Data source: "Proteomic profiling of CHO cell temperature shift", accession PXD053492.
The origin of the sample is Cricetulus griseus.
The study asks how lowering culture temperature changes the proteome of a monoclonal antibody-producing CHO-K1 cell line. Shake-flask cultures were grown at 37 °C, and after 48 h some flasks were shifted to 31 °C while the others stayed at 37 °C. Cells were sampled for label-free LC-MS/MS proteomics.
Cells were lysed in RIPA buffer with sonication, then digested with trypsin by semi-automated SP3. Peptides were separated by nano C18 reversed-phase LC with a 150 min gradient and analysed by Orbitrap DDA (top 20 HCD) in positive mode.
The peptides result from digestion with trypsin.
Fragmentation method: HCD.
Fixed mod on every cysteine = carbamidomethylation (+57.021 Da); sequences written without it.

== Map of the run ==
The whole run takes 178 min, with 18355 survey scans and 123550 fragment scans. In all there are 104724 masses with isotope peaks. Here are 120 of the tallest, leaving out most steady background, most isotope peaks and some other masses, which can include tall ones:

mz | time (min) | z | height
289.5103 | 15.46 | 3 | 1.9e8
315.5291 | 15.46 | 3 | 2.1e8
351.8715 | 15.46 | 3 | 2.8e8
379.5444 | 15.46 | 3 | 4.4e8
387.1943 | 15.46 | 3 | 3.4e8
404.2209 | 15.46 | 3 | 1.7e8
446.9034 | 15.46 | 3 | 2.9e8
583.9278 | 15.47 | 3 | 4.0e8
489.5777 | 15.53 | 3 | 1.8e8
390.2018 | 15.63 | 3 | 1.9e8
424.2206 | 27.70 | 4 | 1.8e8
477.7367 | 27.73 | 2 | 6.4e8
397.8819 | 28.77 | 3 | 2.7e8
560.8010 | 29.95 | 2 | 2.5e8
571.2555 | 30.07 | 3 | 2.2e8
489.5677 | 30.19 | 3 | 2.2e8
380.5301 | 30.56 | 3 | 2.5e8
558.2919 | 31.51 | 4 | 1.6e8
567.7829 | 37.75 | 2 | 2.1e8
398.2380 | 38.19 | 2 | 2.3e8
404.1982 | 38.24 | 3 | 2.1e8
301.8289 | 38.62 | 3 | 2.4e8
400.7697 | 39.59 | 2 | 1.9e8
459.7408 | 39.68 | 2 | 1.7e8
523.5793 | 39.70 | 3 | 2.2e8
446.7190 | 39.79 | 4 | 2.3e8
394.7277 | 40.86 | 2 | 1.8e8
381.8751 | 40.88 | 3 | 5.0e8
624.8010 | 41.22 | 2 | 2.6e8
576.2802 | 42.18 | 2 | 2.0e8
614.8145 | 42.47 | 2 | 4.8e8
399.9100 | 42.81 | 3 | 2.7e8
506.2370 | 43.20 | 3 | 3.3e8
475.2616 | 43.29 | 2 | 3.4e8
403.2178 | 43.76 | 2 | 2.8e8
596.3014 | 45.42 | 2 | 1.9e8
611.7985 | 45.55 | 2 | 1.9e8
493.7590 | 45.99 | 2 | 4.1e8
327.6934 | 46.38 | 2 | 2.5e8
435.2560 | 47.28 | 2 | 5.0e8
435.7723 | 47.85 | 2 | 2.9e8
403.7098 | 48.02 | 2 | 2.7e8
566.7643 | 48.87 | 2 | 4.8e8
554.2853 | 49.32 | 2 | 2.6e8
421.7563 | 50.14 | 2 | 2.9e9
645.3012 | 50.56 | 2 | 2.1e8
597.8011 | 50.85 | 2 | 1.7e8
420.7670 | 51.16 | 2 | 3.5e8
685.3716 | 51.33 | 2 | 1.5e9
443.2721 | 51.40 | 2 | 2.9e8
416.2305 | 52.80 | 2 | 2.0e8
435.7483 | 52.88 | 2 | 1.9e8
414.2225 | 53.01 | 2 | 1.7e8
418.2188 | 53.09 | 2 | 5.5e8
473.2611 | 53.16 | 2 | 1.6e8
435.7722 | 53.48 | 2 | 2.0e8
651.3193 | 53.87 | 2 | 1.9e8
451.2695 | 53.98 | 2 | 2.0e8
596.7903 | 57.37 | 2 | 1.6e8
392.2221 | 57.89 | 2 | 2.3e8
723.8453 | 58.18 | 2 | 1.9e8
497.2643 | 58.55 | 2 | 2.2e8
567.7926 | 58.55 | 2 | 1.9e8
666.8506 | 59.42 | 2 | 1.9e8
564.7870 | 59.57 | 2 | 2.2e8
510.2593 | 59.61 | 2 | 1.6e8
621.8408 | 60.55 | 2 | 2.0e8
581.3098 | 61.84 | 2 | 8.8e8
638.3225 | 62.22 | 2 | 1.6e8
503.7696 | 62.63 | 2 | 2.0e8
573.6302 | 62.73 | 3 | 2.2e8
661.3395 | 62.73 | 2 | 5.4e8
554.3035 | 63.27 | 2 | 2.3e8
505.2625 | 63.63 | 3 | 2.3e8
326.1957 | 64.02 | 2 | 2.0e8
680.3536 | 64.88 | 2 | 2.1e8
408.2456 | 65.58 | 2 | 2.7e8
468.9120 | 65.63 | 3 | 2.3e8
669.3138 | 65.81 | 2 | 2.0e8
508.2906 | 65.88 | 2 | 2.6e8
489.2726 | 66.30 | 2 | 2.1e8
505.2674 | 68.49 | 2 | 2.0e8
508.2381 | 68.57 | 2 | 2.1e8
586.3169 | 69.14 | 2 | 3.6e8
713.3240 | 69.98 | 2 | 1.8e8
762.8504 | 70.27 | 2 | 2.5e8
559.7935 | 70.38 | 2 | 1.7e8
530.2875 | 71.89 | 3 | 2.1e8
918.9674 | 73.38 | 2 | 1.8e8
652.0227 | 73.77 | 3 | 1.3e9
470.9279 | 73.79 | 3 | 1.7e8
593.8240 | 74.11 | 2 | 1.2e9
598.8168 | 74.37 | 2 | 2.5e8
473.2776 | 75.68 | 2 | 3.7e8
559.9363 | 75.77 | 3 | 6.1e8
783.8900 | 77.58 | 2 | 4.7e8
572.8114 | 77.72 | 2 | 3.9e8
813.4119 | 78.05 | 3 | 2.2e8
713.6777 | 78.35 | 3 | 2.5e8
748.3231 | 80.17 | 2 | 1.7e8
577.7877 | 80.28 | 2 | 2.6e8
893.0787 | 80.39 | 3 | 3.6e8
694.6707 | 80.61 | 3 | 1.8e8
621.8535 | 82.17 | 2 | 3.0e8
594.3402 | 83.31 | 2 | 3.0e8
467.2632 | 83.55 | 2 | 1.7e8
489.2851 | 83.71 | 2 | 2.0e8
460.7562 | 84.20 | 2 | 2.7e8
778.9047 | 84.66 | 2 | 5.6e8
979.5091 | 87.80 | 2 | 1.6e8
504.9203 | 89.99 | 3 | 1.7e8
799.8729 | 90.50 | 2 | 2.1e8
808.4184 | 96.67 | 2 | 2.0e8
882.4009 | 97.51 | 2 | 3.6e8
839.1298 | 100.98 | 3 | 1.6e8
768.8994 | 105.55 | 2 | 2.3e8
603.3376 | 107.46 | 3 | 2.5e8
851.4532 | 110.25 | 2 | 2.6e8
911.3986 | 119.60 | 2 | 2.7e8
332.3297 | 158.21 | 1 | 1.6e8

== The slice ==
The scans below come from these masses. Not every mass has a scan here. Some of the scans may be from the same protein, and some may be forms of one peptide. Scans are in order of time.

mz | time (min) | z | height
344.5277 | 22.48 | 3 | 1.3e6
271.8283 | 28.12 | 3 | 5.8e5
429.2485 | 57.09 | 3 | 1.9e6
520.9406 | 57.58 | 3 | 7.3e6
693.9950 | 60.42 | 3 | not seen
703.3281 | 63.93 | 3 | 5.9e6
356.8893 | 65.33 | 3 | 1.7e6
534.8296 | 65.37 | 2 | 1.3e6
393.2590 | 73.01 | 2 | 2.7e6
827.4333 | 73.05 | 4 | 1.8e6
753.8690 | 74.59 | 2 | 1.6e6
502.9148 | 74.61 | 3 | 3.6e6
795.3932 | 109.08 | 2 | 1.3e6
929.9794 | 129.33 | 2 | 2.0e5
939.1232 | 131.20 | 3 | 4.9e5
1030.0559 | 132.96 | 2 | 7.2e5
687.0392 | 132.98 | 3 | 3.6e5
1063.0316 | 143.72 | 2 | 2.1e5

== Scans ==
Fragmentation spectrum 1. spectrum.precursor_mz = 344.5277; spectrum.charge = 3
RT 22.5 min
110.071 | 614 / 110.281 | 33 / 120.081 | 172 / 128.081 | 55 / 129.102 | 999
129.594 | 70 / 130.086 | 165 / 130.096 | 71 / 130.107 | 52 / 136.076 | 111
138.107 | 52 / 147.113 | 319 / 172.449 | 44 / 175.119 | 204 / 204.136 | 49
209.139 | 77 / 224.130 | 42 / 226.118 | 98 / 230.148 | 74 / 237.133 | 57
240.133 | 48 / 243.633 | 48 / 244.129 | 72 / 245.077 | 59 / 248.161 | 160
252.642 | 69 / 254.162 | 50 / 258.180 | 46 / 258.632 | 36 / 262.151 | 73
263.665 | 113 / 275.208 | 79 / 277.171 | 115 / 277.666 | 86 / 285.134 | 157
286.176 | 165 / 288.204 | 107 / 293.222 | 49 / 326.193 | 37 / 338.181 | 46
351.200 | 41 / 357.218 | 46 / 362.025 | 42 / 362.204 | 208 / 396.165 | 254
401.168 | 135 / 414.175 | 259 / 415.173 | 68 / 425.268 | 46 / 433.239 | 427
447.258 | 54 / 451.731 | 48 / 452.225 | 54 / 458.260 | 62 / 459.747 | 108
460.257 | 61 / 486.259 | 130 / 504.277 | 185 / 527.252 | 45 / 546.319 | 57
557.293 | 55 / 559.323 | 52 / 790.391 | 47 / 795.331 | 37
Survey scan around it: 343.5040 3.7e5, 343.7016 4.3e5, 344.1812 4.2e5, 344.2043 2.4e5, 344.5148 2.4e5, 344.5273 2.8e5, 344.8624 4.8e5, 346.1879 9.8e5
Top candidate: LKDELANTK
Posterior probability: 0.99
Peak labels: 147.113 y1, 248.161 y2, 362.204 y3, 433.239 y4, 546.319 y5, 338.181 y6 2+, 790.391 y7, 459.747 y8 2+, 357.218 b3, 486.259 b4, 243.633 b4 2+, 129.102 y1-H2O, 130.086 y1-NH3, 230.148 y2-H2O, 458.260 a4

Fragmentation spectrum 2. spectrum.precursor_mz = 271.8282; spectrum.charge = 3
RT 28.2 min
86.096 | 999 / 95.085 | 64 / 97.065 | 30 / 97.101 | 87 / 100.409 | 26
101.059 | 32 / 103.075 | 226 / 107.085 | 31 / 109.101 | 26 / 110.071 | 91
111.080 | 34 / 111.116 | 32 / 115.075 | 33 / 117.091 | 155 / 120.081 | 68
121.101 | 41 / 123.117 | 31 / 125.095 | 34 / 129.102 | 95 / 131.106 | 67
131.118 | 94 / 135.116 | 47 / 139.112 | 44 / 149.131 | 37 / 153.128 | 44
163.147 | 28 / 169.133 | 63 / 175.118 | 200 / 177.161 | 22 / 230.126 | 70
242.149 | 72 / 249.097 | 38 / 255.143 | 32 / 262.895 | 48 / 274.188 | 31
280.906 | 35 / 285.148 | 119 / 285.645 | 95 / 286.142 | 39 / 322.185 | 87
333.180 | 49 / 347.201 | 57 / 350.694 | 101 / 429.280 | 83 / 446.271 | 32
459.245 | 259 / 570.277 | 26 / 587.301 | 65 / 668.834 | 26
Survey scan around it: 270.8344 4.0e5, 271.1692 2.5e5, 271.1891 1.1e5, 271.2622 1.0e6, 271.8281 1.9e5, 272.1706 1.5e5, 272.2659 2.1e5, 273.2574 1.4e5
Top candidate: LAGLFHR
Posterior probability: 0.70
Also possible: none of these, 0.30
Peak labels: 175.118 y1, 459.245 y3, 230.126 y3 2+, 350.694 y6 2+, 242.149 b3, 86.096 immonium L/I, 110.071 immonium H, 120.081 immonium F

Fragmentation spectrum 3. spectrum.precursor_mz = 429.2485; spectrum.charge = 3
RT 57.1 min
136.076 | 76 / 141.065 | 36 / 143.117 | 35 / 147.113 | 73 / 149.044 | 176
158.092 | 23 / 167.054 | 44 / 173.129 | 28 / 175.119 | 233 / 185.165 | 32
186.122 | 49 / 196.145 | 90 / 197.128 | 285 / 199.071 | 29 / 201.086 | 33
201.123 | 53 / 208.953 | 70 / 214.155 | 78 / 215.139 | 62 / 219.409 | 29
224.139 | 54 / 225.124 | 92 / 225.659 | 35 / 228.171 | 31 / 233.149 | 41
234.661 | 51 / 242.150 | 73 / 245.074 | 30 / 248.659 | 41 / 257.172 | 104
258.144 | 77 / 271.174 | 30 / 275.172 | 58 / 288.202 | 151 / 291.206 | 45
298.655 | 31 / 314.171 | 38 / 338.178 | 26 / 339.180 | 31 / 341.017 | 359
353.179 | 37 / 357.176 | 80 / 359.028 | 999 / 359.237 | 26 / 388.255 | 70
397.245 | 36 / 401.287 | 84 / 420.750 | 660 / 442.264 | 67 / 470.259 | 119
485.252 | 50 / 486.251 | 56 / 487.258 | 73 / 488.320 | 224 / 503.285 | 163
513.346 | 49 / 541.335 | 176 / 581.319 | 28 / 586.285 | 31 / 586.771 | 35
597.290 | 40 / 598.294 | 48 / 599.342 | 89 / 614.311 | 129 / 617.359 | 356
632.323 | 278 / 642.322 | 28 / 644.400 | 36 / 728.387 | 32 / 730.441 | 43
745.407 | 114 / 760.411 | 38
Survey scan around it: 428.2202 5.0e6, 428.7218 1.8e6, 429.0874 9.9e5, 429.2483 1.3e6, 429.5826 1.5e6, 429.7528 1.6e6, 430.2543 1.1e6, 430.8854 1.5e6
Top candidate: VKEAILEDLQK
Posterior probability: 0.99
Peak labels: 147.113 y1, 275.172 y2, 388.255 y3, 503.285 y4, 632.323 y5, 745.407 y6, 228.171 b2, 541.335 b5, 271.174 b5 2+, 258.144 y2-NH3, 486.251 y4-NH3, 614.311 y5-H2O, 728.387 y6-NH3, 420.750 y7-H2O 2+, 314.171 internal EAI, 357.176 internal DLQ, 442.264 internal KEAI

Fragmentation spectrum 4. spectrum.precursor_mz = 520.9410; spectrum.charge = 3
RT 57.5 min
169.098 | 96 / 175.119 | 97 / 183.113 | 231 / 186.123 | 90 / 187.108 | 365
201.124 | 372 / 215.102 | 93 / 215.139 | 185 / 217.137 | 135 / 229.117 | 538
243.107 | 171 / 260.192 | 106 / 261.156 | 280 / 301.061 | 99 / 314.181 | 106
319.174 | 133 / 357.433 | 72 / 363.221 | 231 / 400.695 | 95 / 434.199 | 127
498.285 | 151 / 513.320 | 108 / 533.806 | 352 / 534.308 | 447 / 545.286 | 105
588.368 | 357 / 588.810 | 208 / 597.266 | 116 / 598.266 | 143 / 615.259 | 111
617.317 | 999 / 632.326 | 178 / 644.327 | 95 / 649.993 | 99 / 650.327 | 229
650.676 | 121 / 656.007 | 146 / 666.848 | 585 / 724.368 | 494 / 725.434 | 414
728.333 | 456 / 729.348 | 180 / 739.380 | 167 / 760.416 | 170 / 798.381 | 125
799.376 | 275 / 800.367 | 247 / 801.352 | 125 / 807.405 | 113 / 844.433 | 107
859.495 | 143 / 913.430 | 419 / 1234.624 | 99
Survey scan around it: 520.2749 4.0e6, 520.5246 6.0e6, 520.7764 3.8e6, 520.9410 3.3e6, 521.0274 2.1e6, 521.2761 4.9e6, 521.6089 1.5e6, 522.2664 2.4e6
Top candidate: LDVGSTEVKLEENK
Posterior probability: 0.99
Peak labels: 261.156 y2, 632.326 y5, 760.416 y6, 859.495 y7, 545.286 y9 2+, 588.810 y10 2+, 617.317 y11 2+, 666.848 y12 2+, 724.368 y13 2+, 229.117 b2, 201.124 a2
Likely also present: IMRPDDANVAGNVHGGTILK (4+, m/z 520.28): 498.285 b4, 588.368 y6, 728.333 b6, 799.376 b7

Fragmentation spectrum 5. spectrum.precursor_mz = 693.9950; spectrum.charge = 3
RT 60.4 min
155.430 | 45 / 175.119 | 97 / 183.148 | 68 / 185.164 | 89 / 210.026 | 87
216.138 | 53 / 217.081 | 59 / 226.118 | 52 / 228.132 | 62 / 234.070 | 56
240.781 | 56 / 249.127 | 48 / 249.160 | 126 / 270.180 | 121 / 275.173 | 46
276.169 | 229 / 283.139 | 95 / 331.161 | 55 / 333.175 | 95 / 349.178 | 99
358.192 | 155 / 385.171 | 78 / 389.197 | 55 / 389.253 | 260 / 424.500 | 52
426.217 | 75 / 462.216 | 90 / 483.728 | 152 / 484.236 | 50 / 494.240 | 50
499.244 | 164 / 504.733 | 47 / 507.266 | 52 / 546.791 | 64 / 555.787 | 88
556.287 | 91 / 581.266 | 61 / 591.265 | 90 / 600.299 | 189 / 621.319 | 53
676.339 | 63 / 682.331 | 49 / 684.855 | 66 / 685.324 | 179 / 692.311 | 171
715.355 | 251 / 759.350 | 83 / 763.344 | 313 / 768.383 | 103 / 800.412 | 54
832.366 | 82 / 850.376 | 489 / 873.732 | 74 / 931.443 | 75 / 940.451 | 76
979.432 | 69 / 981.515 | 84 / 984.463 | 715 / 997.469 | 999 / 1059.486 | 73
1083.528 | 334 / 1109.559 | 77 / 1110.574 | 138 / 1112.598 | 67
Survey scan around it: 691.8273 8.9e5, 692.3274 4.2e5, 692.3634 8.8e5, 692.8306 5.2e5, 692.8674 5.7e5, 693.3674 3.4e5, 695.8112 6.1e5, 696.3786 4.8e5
Top candidate: KGSPETPATDVFSATEEGEK
Posterior probability: 0.99
Peak labels: 333.175 y3, 462.216 y4, 591.265 y5, 692.311 y6, 763.344 y7, 850.376 y8, 499.244 b5, 600.299 b6, 349.178 b7 2+, 768.383 b8, 984.463 b10, 1083.528 b11, 832.366 y8-H2O, 979.432 y9-H2O, 426.217 b9-H2O 2+, 483.728 b10-H2O 2+, 385.171 internal PATD, 484.236 internal PATDV

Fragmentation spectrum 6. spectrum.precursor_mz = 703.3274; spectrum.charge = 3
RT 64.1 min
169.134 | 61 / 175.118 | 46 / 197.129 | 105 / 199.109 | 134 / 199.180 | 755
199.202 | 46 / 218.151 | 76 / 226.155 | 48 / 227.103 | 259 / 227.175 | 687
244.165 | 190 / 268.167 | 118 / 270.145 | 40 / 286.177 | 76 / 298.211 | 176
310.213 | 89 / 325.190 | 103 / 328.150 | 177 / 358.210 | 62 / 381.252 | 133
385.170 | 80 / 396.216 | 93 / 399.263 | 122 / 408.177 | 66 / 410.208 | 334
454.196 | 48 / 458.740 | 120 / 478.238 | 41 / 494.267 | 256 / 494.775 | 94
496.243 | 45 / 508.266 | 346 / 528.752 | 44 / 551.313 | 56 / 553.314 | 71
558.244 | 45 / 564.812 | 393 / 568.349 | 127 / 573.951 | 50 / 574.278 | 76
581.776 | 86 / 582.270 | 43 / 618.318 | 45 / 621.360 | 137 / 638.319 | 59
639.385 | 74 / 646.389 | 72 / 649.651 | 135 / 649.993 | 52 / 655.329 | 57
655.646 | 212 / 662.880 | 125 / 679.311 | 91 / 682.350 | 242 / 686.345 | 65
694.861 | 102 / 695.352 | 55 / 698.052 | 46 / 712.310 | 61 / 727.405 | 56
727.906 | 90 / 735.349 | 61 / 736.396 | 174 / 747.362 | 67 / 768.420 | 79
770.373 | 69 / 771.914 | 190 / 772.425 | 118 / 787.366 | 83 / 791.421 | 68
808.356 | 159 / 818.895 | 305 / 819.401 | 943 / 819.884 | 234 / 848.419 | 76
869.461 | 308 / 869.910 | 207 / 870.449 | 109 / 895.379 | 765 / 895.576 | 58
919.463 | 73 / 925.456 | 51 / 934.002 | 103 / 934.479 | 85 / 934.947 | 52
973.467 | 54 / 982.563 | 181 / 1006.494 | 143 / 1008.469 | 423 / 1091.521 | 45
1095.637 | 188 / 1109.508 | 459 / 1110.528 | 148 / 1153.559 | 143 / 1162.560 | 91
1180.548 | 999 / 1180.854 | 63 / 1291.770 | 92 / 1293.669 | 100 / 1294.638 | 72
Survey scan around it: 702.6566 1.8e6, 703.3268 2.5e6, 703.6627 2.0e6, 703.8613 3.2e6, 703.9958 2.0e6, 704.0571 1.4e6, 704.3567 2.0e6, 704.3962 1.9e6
Top candidate: GSPETPATDVFSATEEGEKR
Posterior probability: 0.90
Peak labels: 175.118 y1, 618.318 y5, 747.362 y6, 848.419 y7, 919.463 y8, 1006.494 y9, 1153.559 y10, 770.373 y14 2+, 818.895 y15 2+, 973.467 y18-H2O 2+, 454.196 b5-H2O
Likely also present: ILATLSENSMEAK (2+, m/z 703.86): 218.151 y2, 227.175 b2, 399.263 b4, 478.238 y4, 679.311 y6, 808.356 y7, 1008.469 y9

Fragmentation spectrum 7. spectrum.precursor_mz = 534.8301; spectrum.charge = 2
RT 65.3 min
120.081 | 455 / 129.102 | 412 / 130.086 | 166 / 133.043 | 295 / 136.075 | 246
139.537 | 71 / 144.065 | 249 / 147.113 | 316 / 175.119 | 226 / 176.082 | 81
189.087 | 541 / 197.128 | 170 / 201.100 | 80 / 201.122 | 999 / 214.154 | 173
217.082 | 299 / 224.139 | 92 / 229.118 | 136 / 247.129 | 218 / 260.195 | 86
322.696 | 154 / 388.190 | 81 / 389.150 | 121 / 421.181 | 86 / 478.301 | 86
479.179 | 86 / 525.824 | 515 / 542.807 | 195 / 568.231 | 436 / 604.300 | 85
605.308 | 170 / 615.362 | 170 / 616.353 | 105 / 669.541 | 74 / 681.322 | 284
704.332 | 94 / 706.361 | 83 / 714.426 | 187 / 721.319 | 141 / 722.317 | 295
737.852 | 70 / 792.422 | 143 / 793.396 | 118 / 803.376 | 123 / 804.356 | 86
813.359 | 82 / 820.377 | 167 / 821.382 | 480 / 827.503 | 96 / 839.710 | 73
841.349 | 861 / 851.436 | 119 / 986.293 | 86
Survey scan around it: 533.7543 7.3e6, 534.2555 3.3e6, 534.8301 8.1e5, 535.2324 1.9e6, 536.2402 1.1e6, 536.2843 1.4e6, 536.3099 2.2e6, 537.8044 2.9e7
Top candidate: QLLVHAFIK
Posterior probability: 0.99
Peak labels: 147.113 y1, 260.195 y2, 478.301 y4, 615.362 y5, 714.426 y6, 827.503 y7, 129.102 y1-H2O, 130.086 y1-NH3, 224.139 b2-H2O, 322.696 b6-H2O 2+, 214.154 a2, 525.824 prec-H2O 2+, 120.081 immonium F

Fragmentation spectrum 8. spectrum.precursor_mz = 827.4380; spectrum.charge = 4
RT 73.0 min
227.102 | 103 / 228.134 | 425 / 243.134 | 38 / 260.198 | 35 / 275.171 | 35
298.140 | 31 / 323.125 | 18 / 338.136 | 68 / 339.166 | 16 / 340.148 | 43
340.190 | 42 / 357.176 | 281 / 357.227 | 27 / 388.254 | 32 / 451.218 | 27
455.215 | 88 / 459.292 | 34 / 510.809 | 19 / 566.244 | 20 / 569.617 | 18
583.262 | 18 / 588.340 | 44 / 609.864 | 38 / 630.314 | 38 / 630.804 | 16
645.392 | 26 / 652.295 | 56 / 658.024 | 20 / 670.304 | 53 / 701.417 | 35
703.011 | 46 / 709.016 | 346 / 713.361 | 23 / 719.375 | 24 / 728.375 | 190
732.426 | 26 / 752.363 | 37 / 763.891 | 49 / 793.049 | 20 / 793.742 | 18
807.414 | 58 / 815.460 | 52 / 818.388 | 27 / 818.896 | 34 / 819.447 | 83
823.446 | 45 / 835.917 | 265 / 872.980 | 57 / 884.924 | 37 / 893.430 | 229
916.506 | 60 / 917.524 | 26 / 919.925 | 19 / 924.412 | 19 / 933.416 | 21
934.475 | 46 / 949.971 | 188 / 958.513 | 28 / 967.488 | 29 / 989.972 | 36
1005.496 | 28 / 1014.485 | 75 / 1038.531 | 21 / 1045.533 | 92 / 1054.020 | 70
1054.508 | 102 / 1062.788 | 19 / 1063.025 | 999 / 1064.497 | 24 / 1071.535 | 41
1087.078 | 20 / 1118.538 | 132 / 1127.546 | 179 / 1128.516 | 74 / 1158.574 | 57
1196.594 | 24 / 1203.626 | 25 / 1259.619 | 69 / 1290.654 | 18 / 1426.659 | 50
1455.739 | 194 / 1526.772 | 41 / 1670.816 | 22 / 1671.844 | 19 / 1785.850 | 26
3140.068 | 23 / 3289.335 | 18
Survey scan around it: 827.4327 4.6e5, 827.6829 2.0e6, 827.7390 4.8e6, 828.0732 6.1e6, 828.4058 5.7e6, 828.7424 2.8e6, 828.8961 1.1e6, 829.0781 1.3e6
Top candidate: KKPTPIQLNPTPDGSAVNGTSSAETNLEALQK
Posterior probability: 0.90
Peak labels: 275.171 y2, 388.254 y3, 459.292 y4, 588.340 y5, 701.417 y6, 815.460 y7, 916.506 y8, 1203.626 y11, 1290.654 y12, 510.809 b9 2+, 609.864 b11 2+, 823.446 b16 2+, 872.980 b17 2+, 958.513 b19 2+, 1087.078 b22-H2O 2+

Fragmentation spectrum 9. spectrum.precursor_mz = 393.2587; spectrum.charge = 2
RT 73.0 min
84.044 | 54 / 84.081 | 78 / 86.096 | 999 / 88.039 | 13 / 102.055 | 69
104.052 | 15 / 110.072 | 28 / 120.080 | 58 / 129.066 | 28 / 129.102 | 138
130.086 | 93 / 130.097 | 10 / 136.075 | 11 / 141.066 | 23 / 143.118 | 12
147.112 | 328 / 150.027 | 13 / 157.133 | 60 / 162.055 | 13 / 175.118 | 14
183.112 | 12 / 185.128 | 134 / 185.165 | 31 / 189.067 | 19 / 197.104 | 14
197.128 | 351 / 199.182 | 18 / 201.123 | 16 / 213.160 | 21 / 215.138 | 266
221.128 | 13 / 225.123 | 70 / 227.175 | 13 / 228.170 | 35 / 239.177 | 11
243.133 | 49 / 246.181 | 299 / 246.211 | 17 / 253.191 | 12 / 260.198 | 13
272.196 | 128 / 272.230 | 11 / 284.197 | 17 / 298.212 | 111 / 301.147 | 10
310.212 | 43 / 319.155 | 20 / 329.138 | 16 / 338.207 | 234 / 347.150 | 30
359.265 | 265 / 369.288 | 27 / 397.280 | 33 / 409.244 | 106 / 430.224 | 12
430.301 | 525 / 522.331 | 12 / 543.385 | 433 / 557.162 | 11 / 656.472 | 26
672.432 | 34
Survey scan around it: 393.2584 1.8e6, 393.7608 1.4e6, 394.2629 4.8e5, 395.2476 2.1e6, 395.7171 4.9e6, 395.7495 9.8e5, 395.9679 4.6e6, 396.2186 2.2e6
Top candidate: ELLALVK
Posterior probability: 0.99
Peak labels: 147.112 y1, 246.181 y2, 359.265 y3, 430.301 y4, 543.385 y5, 272.196 y5 2+, 656.472 y6, 243.133 b2, 129.102 y1-H2O, 130.086 y1-NH3, 228.170 y2-H2O, 225.123 b2-H2O, 338.207 b3-H2O, 409.244 b4-H2O, 522.331 b5-H2O, 102.055 a1, 215.138 a2, 157.133 internal LA-CO, 185.128 internal LA, 185.165 internal LV-CO, 199.182 internal LL-CO, 213.160 internal LV, 227.175 internal LL, 284.197 internal ALV, 298.212 internal LLA, 397.280 internal LALV, 84.044 immonium E-H2O, 84.081 immonium K-NH3, 86.096 immonium L/I

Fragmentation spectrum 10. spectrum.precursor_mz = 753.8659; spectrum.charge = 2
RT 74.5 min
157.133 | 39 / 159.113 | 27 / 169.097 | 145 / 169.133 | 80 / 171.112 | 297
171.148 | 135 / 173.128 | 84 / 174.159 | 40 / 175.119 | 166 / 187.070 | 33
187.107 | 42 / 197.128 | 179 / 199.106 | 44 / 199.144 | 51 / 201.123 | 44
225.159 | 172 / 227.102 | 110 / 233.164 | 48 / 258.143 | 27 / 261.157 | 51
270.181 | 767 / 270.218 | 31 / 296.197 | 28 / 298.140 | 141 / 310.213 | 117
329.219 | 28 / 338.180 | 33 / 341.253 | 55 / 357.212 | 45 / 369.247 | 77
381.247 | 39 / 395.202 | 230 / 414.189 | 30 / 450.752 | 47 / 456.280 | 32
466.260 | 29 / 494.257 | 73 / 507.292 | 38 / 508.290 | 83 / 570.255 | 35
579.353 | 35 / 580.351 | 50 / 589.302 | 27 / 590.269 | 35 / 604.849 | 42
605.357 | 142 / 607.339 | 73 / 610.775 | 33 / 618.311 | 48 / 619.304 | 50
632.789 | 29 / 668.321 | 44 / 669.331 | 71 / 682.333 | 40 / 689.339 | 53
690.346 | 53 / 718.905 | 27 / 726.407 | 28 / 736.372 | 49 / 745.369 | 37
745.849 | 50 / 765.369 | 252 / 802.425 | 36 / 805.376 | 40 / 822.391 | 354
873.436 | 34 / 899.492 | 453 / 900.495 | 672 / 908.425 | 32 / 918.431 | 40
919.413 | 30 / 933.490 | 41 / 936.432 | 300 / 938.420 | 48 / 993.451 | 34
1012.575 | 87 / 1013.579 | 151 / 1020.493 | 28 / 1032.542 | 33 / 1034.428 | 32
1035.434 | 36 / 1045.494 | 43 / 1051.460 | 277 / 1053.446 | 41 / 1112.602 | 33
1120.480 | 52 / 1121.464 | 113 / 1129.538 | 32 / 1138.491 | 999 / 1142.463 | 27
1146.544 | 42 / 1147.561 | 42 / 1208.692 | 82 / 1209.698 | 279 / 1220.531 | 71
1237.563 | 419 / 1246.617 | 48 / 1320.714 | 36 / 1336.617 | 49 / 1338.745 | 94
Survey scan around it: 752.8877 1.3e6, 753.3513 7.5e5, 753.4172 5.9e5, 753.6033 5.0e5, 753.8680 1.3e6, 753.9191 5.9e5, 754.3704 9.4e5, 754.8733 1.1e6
Top candidate: GLVVSDNGPCLGYR
Posterior probability: 0.99
Peak labels: 175.119 y1, 338.180 y2, 395.202 y3, 508.290 y4, 668.321 y5, 765.369 y6, 822.391 y7, 936.432 y8, 1051.460 y9, 1138.491 y10, 1237.563 y11, 1336.617 y12, 171.112 b2, 270.181 b3, 369.247 b4, 456.280 b5, 919.413 y8-NH3, 1034.428 y9-NH3, 1120.480 y10-H2O, 1121.464 y10-NH3, 1220.531 y11-NH3, 610.775 y11-NH3 2+, 341.253 a4, 159.113 internal VS-CO, 169.097 internal VS-H2O, 171.148 internal VV-CO, 187.107 internal VS, 199.144 internal VV, 1035.434 y9-NH3 13C

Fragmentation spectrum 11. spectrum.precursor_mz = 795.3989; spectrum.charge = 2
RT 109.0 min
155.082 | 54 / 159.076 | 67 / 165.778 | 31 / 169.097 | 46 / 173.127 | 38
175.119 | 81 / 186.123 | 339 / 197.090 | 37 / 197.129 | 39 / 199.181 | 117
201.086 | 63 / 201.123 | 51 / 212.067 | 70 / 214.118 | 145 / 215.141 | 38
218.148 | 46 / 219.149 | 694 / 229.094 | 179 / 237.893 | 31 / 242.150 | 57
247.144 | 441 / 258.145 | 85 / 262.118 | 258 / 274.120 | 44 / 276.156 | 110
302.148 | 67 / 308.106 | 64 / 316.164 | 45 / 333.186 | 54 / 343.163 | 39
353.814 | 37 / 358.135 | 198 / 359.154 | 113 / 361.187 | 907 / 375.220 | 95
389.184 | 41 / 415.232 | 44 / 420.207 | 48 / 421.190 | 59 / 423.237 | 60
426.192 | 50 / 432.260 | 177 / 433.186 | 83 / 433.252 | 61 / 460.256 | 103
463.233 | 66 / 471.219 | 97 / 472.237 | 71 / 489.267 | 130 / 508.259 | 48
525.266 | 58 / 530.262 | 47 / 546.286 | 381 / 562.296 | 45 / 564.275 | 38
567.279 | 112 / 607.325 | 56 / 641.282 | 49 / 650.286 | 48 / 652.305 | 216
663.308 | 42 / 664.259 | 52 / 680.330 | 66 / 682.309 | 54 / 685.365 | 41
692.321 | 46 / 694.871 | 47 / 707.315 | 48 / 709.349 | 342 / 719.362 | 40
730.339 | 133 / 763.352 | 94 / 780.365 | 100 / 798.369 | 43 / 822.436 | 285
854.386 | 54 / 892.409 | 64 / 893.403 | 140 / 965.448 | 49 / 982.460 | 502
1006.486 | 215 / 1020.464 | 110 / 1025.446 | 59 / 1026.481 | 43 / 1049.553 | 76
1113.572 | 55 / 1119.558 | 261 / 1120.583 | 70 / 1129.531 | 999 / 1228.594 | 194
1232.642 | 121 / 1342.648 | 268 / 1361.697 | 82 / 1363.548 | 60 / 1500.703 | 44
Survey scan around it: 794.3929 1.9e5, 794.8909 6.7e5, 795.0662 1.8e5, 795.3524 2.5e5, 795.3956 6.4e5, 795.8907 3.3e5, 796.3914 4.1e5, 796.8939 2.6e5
Top candidate: NNELILYYFSDAK
Posterior probability: 0.90
Peak labels: 218.148 y2, 420.207 y4, 567.279 y5, 730.339 y6, 893.403 y7, 1006.486 y8, 1232.642 y10, 1361.697 y11, 229.094 b2, 358.135 b3, 471.219 b4, 201.123 y2-NH3, 212.067 b2-NH3
Likely also present: VFNVFCLYGNVEK (2+, m/z 794.89): 247.144 b2, 276.156 y2, 361.187 b3, 460.256 b4, 489.267 y4, 546.286 y5, 607.325 b5, 709.349 y6, 822.436 y7, 982.460 y8, 1129.531 y9, 1228.594 y10, 1342.648 y11

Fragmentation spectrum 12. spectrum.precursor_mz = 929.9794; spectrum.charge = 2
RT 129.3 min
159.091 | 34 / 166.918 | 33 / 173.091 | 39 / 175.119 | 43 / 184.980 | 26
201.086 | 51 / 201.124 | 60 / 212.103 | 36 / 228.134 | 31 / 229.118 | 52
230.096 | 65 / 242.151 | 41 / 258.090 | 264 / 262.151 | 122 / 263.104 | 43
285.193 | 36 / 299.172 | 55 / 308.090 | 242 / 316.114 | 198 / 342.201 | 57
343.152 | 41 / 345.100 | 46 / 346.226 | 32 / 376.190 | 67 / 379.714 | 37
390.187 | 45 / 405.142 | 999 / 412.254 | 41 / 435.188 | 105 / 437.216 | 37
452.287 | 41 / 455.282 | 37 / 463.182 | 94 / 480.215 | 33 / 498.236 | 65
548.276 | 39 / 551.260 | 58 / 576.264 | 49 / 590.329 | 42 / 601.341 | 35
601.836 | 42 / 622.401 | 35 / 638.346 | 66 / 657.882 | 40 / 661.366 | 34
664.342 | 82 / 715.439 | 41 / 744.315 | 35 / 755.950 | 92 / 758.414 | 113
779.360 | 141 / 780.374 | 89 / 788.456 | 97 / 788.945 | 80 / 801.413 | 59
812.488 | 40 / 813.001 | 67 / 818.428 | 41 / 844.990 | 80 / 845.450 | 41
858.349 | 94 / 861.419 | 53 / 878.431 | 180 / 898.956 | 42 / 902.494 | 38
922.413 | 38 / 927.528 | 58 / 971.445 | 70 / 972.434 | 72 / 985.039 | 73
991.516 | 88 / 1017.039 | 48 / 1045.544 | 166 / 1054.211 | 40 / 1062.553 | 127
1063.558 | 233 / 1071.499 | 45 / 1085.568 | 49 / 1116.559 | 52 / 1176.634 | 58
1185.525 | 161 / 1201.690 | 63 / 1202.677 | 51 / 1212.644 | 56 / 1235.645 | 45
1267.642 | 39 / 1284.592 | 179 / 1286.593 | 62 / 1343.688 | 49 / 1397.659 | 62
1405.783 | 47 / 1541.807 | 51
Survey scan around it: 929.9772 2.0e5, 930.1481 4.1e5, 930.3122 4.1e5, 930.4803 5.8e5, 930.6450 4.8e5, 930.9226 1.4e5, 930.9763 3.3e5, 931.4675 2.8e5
Top candidate: none found
A peptide near this m/z would explain some peaks: AEDFIVDVINMDYGMK (2+, m/z 930.43): 201.086 b2, 316.114 b3, 463.182 b4, 498.236 y4, 576.264 b5, 858.349 y7, 1116.559 b10, 1185.525 y10, 1284.592 y11

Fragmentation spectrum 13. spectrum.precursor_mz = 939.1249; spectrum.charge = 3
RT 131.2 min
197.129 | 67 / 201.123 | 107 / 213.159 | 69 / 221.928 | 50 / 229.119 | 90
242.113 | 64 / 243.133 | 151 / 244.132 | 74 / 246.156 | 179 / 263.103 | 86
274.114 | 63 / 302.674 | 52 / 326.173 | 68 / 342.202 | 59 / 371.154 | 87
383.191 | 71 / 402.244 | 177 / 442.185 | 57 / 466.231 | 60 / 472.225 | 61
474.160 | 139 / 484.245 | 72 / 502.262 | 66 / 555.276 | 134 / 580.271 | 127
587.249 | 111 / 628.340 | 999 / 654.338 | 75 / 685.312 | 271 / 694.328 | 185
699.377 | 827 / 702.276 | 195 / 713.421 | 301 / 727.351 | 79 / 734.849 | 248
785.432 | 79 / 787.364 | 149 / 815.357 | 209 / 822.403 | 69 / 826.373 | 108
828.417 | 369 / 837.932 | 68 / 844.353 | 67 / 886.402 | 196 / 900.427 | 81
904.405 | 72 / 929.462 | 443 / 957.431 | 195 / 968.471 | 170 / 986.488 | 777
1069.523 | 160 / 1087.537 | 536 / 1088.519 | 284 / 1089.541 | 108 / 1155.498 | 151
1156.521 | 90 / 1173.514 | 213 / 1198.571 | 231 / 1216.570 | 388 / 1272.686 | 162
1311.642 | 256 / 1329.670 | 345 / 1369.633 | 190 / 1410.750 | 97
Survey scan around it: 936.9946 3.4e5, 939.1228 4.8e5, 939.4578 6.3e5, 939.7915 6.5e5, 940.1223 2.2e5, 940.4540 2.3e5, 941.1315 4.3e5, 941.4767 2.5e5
Top candidate: IDWGDDIAASEITVLETGTEAPEGVAR
Posterior probability: 0.99
Peak labels: 246.156 y2, 402.244 y4, 628.340 y6, 699.377 y7, 828.417 y8, 929.462 y9, 986.488 y10, 1087.537 y11, 1216.570 y12, 1329.670 y13, 229.119 b2, 472.225 b4, 587.249 b5, 702.276 b6, 815.357 b7, 886.402 b8, 957.431 b9, 1173.514 b11, 968.471 y10-H2O, 1069.523 y11-H2O, 1198.571 y12-H2O, 1311.642 y13-H2O, 1410.750 y14-H2O, 1155.498 b11-H2O, 1369.633 b13-H2O, 201.123 a2, 787.364 a7, 213.159 internal VL, 243.133 internal EI, 342.202 internal VLE, 383.191 internal PEGV, 474.160 internal DWGD

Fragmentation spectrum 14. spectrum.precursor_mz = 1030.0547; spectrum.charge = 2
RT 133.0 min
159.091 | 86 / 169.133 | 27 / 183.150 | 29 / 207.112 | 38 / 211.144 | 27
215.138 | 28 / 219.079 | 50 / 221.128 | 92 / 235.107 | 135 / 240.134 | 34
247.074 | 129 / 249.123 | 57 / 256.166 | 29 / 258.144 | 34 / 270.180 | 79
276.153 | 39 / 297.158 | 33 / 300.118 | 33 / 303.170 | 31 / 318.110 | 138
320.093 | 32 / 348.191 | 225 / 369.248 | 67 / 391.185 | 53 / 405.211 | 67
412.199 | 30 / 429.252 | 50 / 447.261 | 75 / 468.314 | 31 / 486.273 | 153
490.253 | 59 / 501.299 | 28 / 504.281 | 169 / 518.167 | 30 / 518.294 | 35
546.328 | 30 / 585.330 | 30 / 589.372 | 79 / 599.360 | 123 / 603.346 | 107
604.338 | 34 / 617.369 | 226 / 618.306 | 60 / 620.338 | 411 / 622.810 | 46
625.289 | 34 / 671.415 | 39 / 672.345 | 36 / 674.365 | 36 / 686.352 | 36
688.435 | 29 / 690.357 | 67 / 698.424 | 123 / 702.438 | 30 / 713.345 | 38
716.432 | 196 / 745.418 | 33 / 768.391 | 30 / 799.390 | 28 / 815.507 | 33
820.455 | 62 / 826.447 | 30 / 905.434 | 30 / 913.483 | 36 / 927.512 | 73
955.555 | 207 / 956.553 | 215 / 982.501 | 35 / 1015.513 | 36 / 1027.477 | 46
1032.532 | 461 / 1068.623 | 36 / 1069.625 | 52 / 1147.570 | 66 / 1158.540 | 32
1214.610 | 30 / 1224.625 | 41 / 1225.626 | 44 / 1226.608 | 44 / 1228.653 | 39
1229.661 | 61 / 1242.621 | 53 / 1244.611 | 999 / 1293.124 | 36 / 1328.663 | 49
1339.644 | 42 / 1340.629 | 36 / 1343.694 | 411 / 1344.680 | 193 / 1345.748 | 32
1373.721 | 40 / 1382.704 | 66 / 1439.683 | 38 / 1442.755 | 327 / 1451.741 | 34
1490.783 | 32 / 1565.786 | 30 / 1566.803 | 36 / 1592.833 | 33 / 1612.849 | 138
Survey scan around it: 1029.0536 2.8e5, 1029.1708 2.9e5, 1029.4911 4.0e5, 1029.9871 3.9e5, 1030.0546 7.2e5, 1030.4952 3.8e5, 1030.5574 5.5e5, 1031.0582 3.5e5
Top candidate: SFLVGIVVPDPDSLPSFAAK
Posterior probability: 0.99
Peak labels: 620.338 y6, 820.455 y8, 1032.532 y10, 1147.570 y11, 1244.611 y12, 622.810 y12 2+, 1343.694 y13, 672.345 y13 2+, 1442.755 y14, 1612.849 y16, 235.107 b2, 348.191 b3, 447.261 b4, 504.281 b5, 617.369 b6, 716.432 b7, 815.507 b8, 1015.513 y10-NH3, 1226.608 y12-H2O, 429.252 b4-H2O, 486.273 b5-H2O, 599.360 b6-H2O, 698.424 b7-H2O, 207.112 a2, 589.372 a6, 688.435 a7, 183.150 internal LP-CO, 211.144 internal LP, 270.180 internal LVG, 300.118 internal PDS, 369.248 internal VGIV

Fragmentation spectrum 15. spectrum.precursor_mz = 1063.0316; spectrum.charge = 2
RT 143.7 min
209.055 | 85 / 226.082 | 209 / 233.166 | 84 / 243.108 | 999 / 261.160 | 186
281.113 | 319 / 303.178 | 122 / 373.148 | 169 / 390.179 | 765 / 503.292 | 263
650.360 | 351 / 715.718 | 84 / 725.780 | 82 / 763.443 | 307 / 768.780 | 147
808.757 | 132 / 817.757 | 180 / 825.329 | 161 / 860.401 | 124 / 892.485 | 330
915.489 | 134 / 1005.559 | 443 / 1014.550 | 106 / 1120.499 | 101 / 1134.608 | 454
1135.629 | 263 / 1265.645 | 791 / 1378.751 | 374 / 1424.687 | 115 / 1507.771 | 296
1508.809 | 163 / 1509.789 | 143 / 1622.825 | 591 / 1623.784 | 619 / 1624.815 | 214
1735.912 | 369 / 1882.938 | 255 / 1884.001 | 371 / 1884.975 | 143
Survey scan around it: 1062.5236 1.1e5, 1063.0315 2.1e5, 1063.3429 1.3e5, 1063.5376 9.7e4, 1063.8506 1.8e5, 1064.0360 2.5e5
Top candidate: NQFIDELMELEIFLSQR
Posterior probability: 0.99
Peak labels: 303.178 y2, 503.292 y4, 650.360 y5, 763.443 y6, 892.485 y7, 1005.559 y8, 1134.608 y9, 1265.645 y10, 1378.751 y11, 1507.771 y12, 1622.825 y13, 1735.912 y14, 1882.938 y15, 243.108 b2, 390.179 b3, 860.401 b7, 1120.499 b9, 226.082 b2-NH3, 373.148 b3-NH3, 233.166 internal FI-CO, 261.160 internal FI

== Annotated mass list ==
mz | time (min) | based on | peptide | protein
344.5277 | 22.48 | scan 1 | LKDELANTK | Bcap31
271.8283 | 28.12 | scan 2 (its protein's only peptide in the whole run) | LAGLFHR (uncertain) | Pigo, if the peptide is right (rests on one peptide)
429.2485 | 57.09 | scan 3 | VKEAILEDLQK | Acsl5
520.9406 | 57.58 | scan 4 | LDVGSTEVKLEENK | Bcap31
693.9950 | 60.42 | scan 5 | KGSPETPATDVFSATEEGEK | Psmd12
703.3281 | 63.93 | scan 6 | GSPETPATDVFSATEEGEKR | Psmd12
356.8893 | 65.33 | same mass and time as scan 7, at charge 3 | QLLVHAFIK | MAP2K1
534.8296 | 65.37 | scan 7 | QLLVHAFIK | MAP2K1
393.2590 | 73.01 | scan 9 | ELLALVK | Cdk5rap3
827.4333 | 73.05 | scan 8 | KKPTPIQLNPTPDGSAVNGTSSAETNLEALQK | MAP2K1
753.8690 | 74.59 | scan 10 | GLVVSDNGPCLGYR | Acsl5
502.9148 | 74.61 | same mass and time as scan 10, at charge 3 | GLVVSDNGPCLGYR | Acsl5
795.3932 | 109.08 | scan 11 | NNELILYYFSDAK | Acsl5
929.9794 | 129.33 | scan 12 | unknown | -
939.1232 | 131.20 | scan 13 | IDWGDDIAASEITVLETGTEAPEGVAR | Cdk5rap3
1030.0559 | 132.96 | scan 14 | SFLVGIVVPDPDSLPSFAAK | Acsl5
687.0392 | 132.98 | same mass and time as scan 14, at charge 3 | SFLVGIVVPDPDSLPSFAAK | Acsl5
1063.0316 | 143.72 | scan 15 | NQFIDELMELEIFLSQR | Cdk5rap3

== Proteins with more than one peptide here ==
- Scans 1 and 4: 2 peptides of B-cell receptor-associated protein (Bcap31, G3HSX3). These scans cover residues 168-181 and 190-198 of its 245 residues.
- Scans 3, 10, 11 and 14: 4 peptides of Long-chain-fatty-acid--CoA ligase (Acsl5, A0A8C2MK35). These scans cover residues 63-75, 84-97, 580-599 and 615-625 of its 683 residues.
- Scans 5 and 6: 2 peptides of 26S proteasome non-ATPase regulatory subunit 12 (Psmd12, A0A9J7GC45). These scans cover residues 330-350 of its 456 residues.
- Scans 7 and 8: 2 peptides of Dual specificity mitogen-activated protein kinase kinase 1 (MAP2K1, Q63980). These scans cover residues 4-35 and 354-362 of its 393 residues.
- Scans 9, 13 and 15: 3 peptides of CDK5 regulatory subunit associated protein 3 (Cdk5rap3, A0A8C2LKA0). These scans cover residues 178-184, 306-332 and 347-363 of its 502 residues.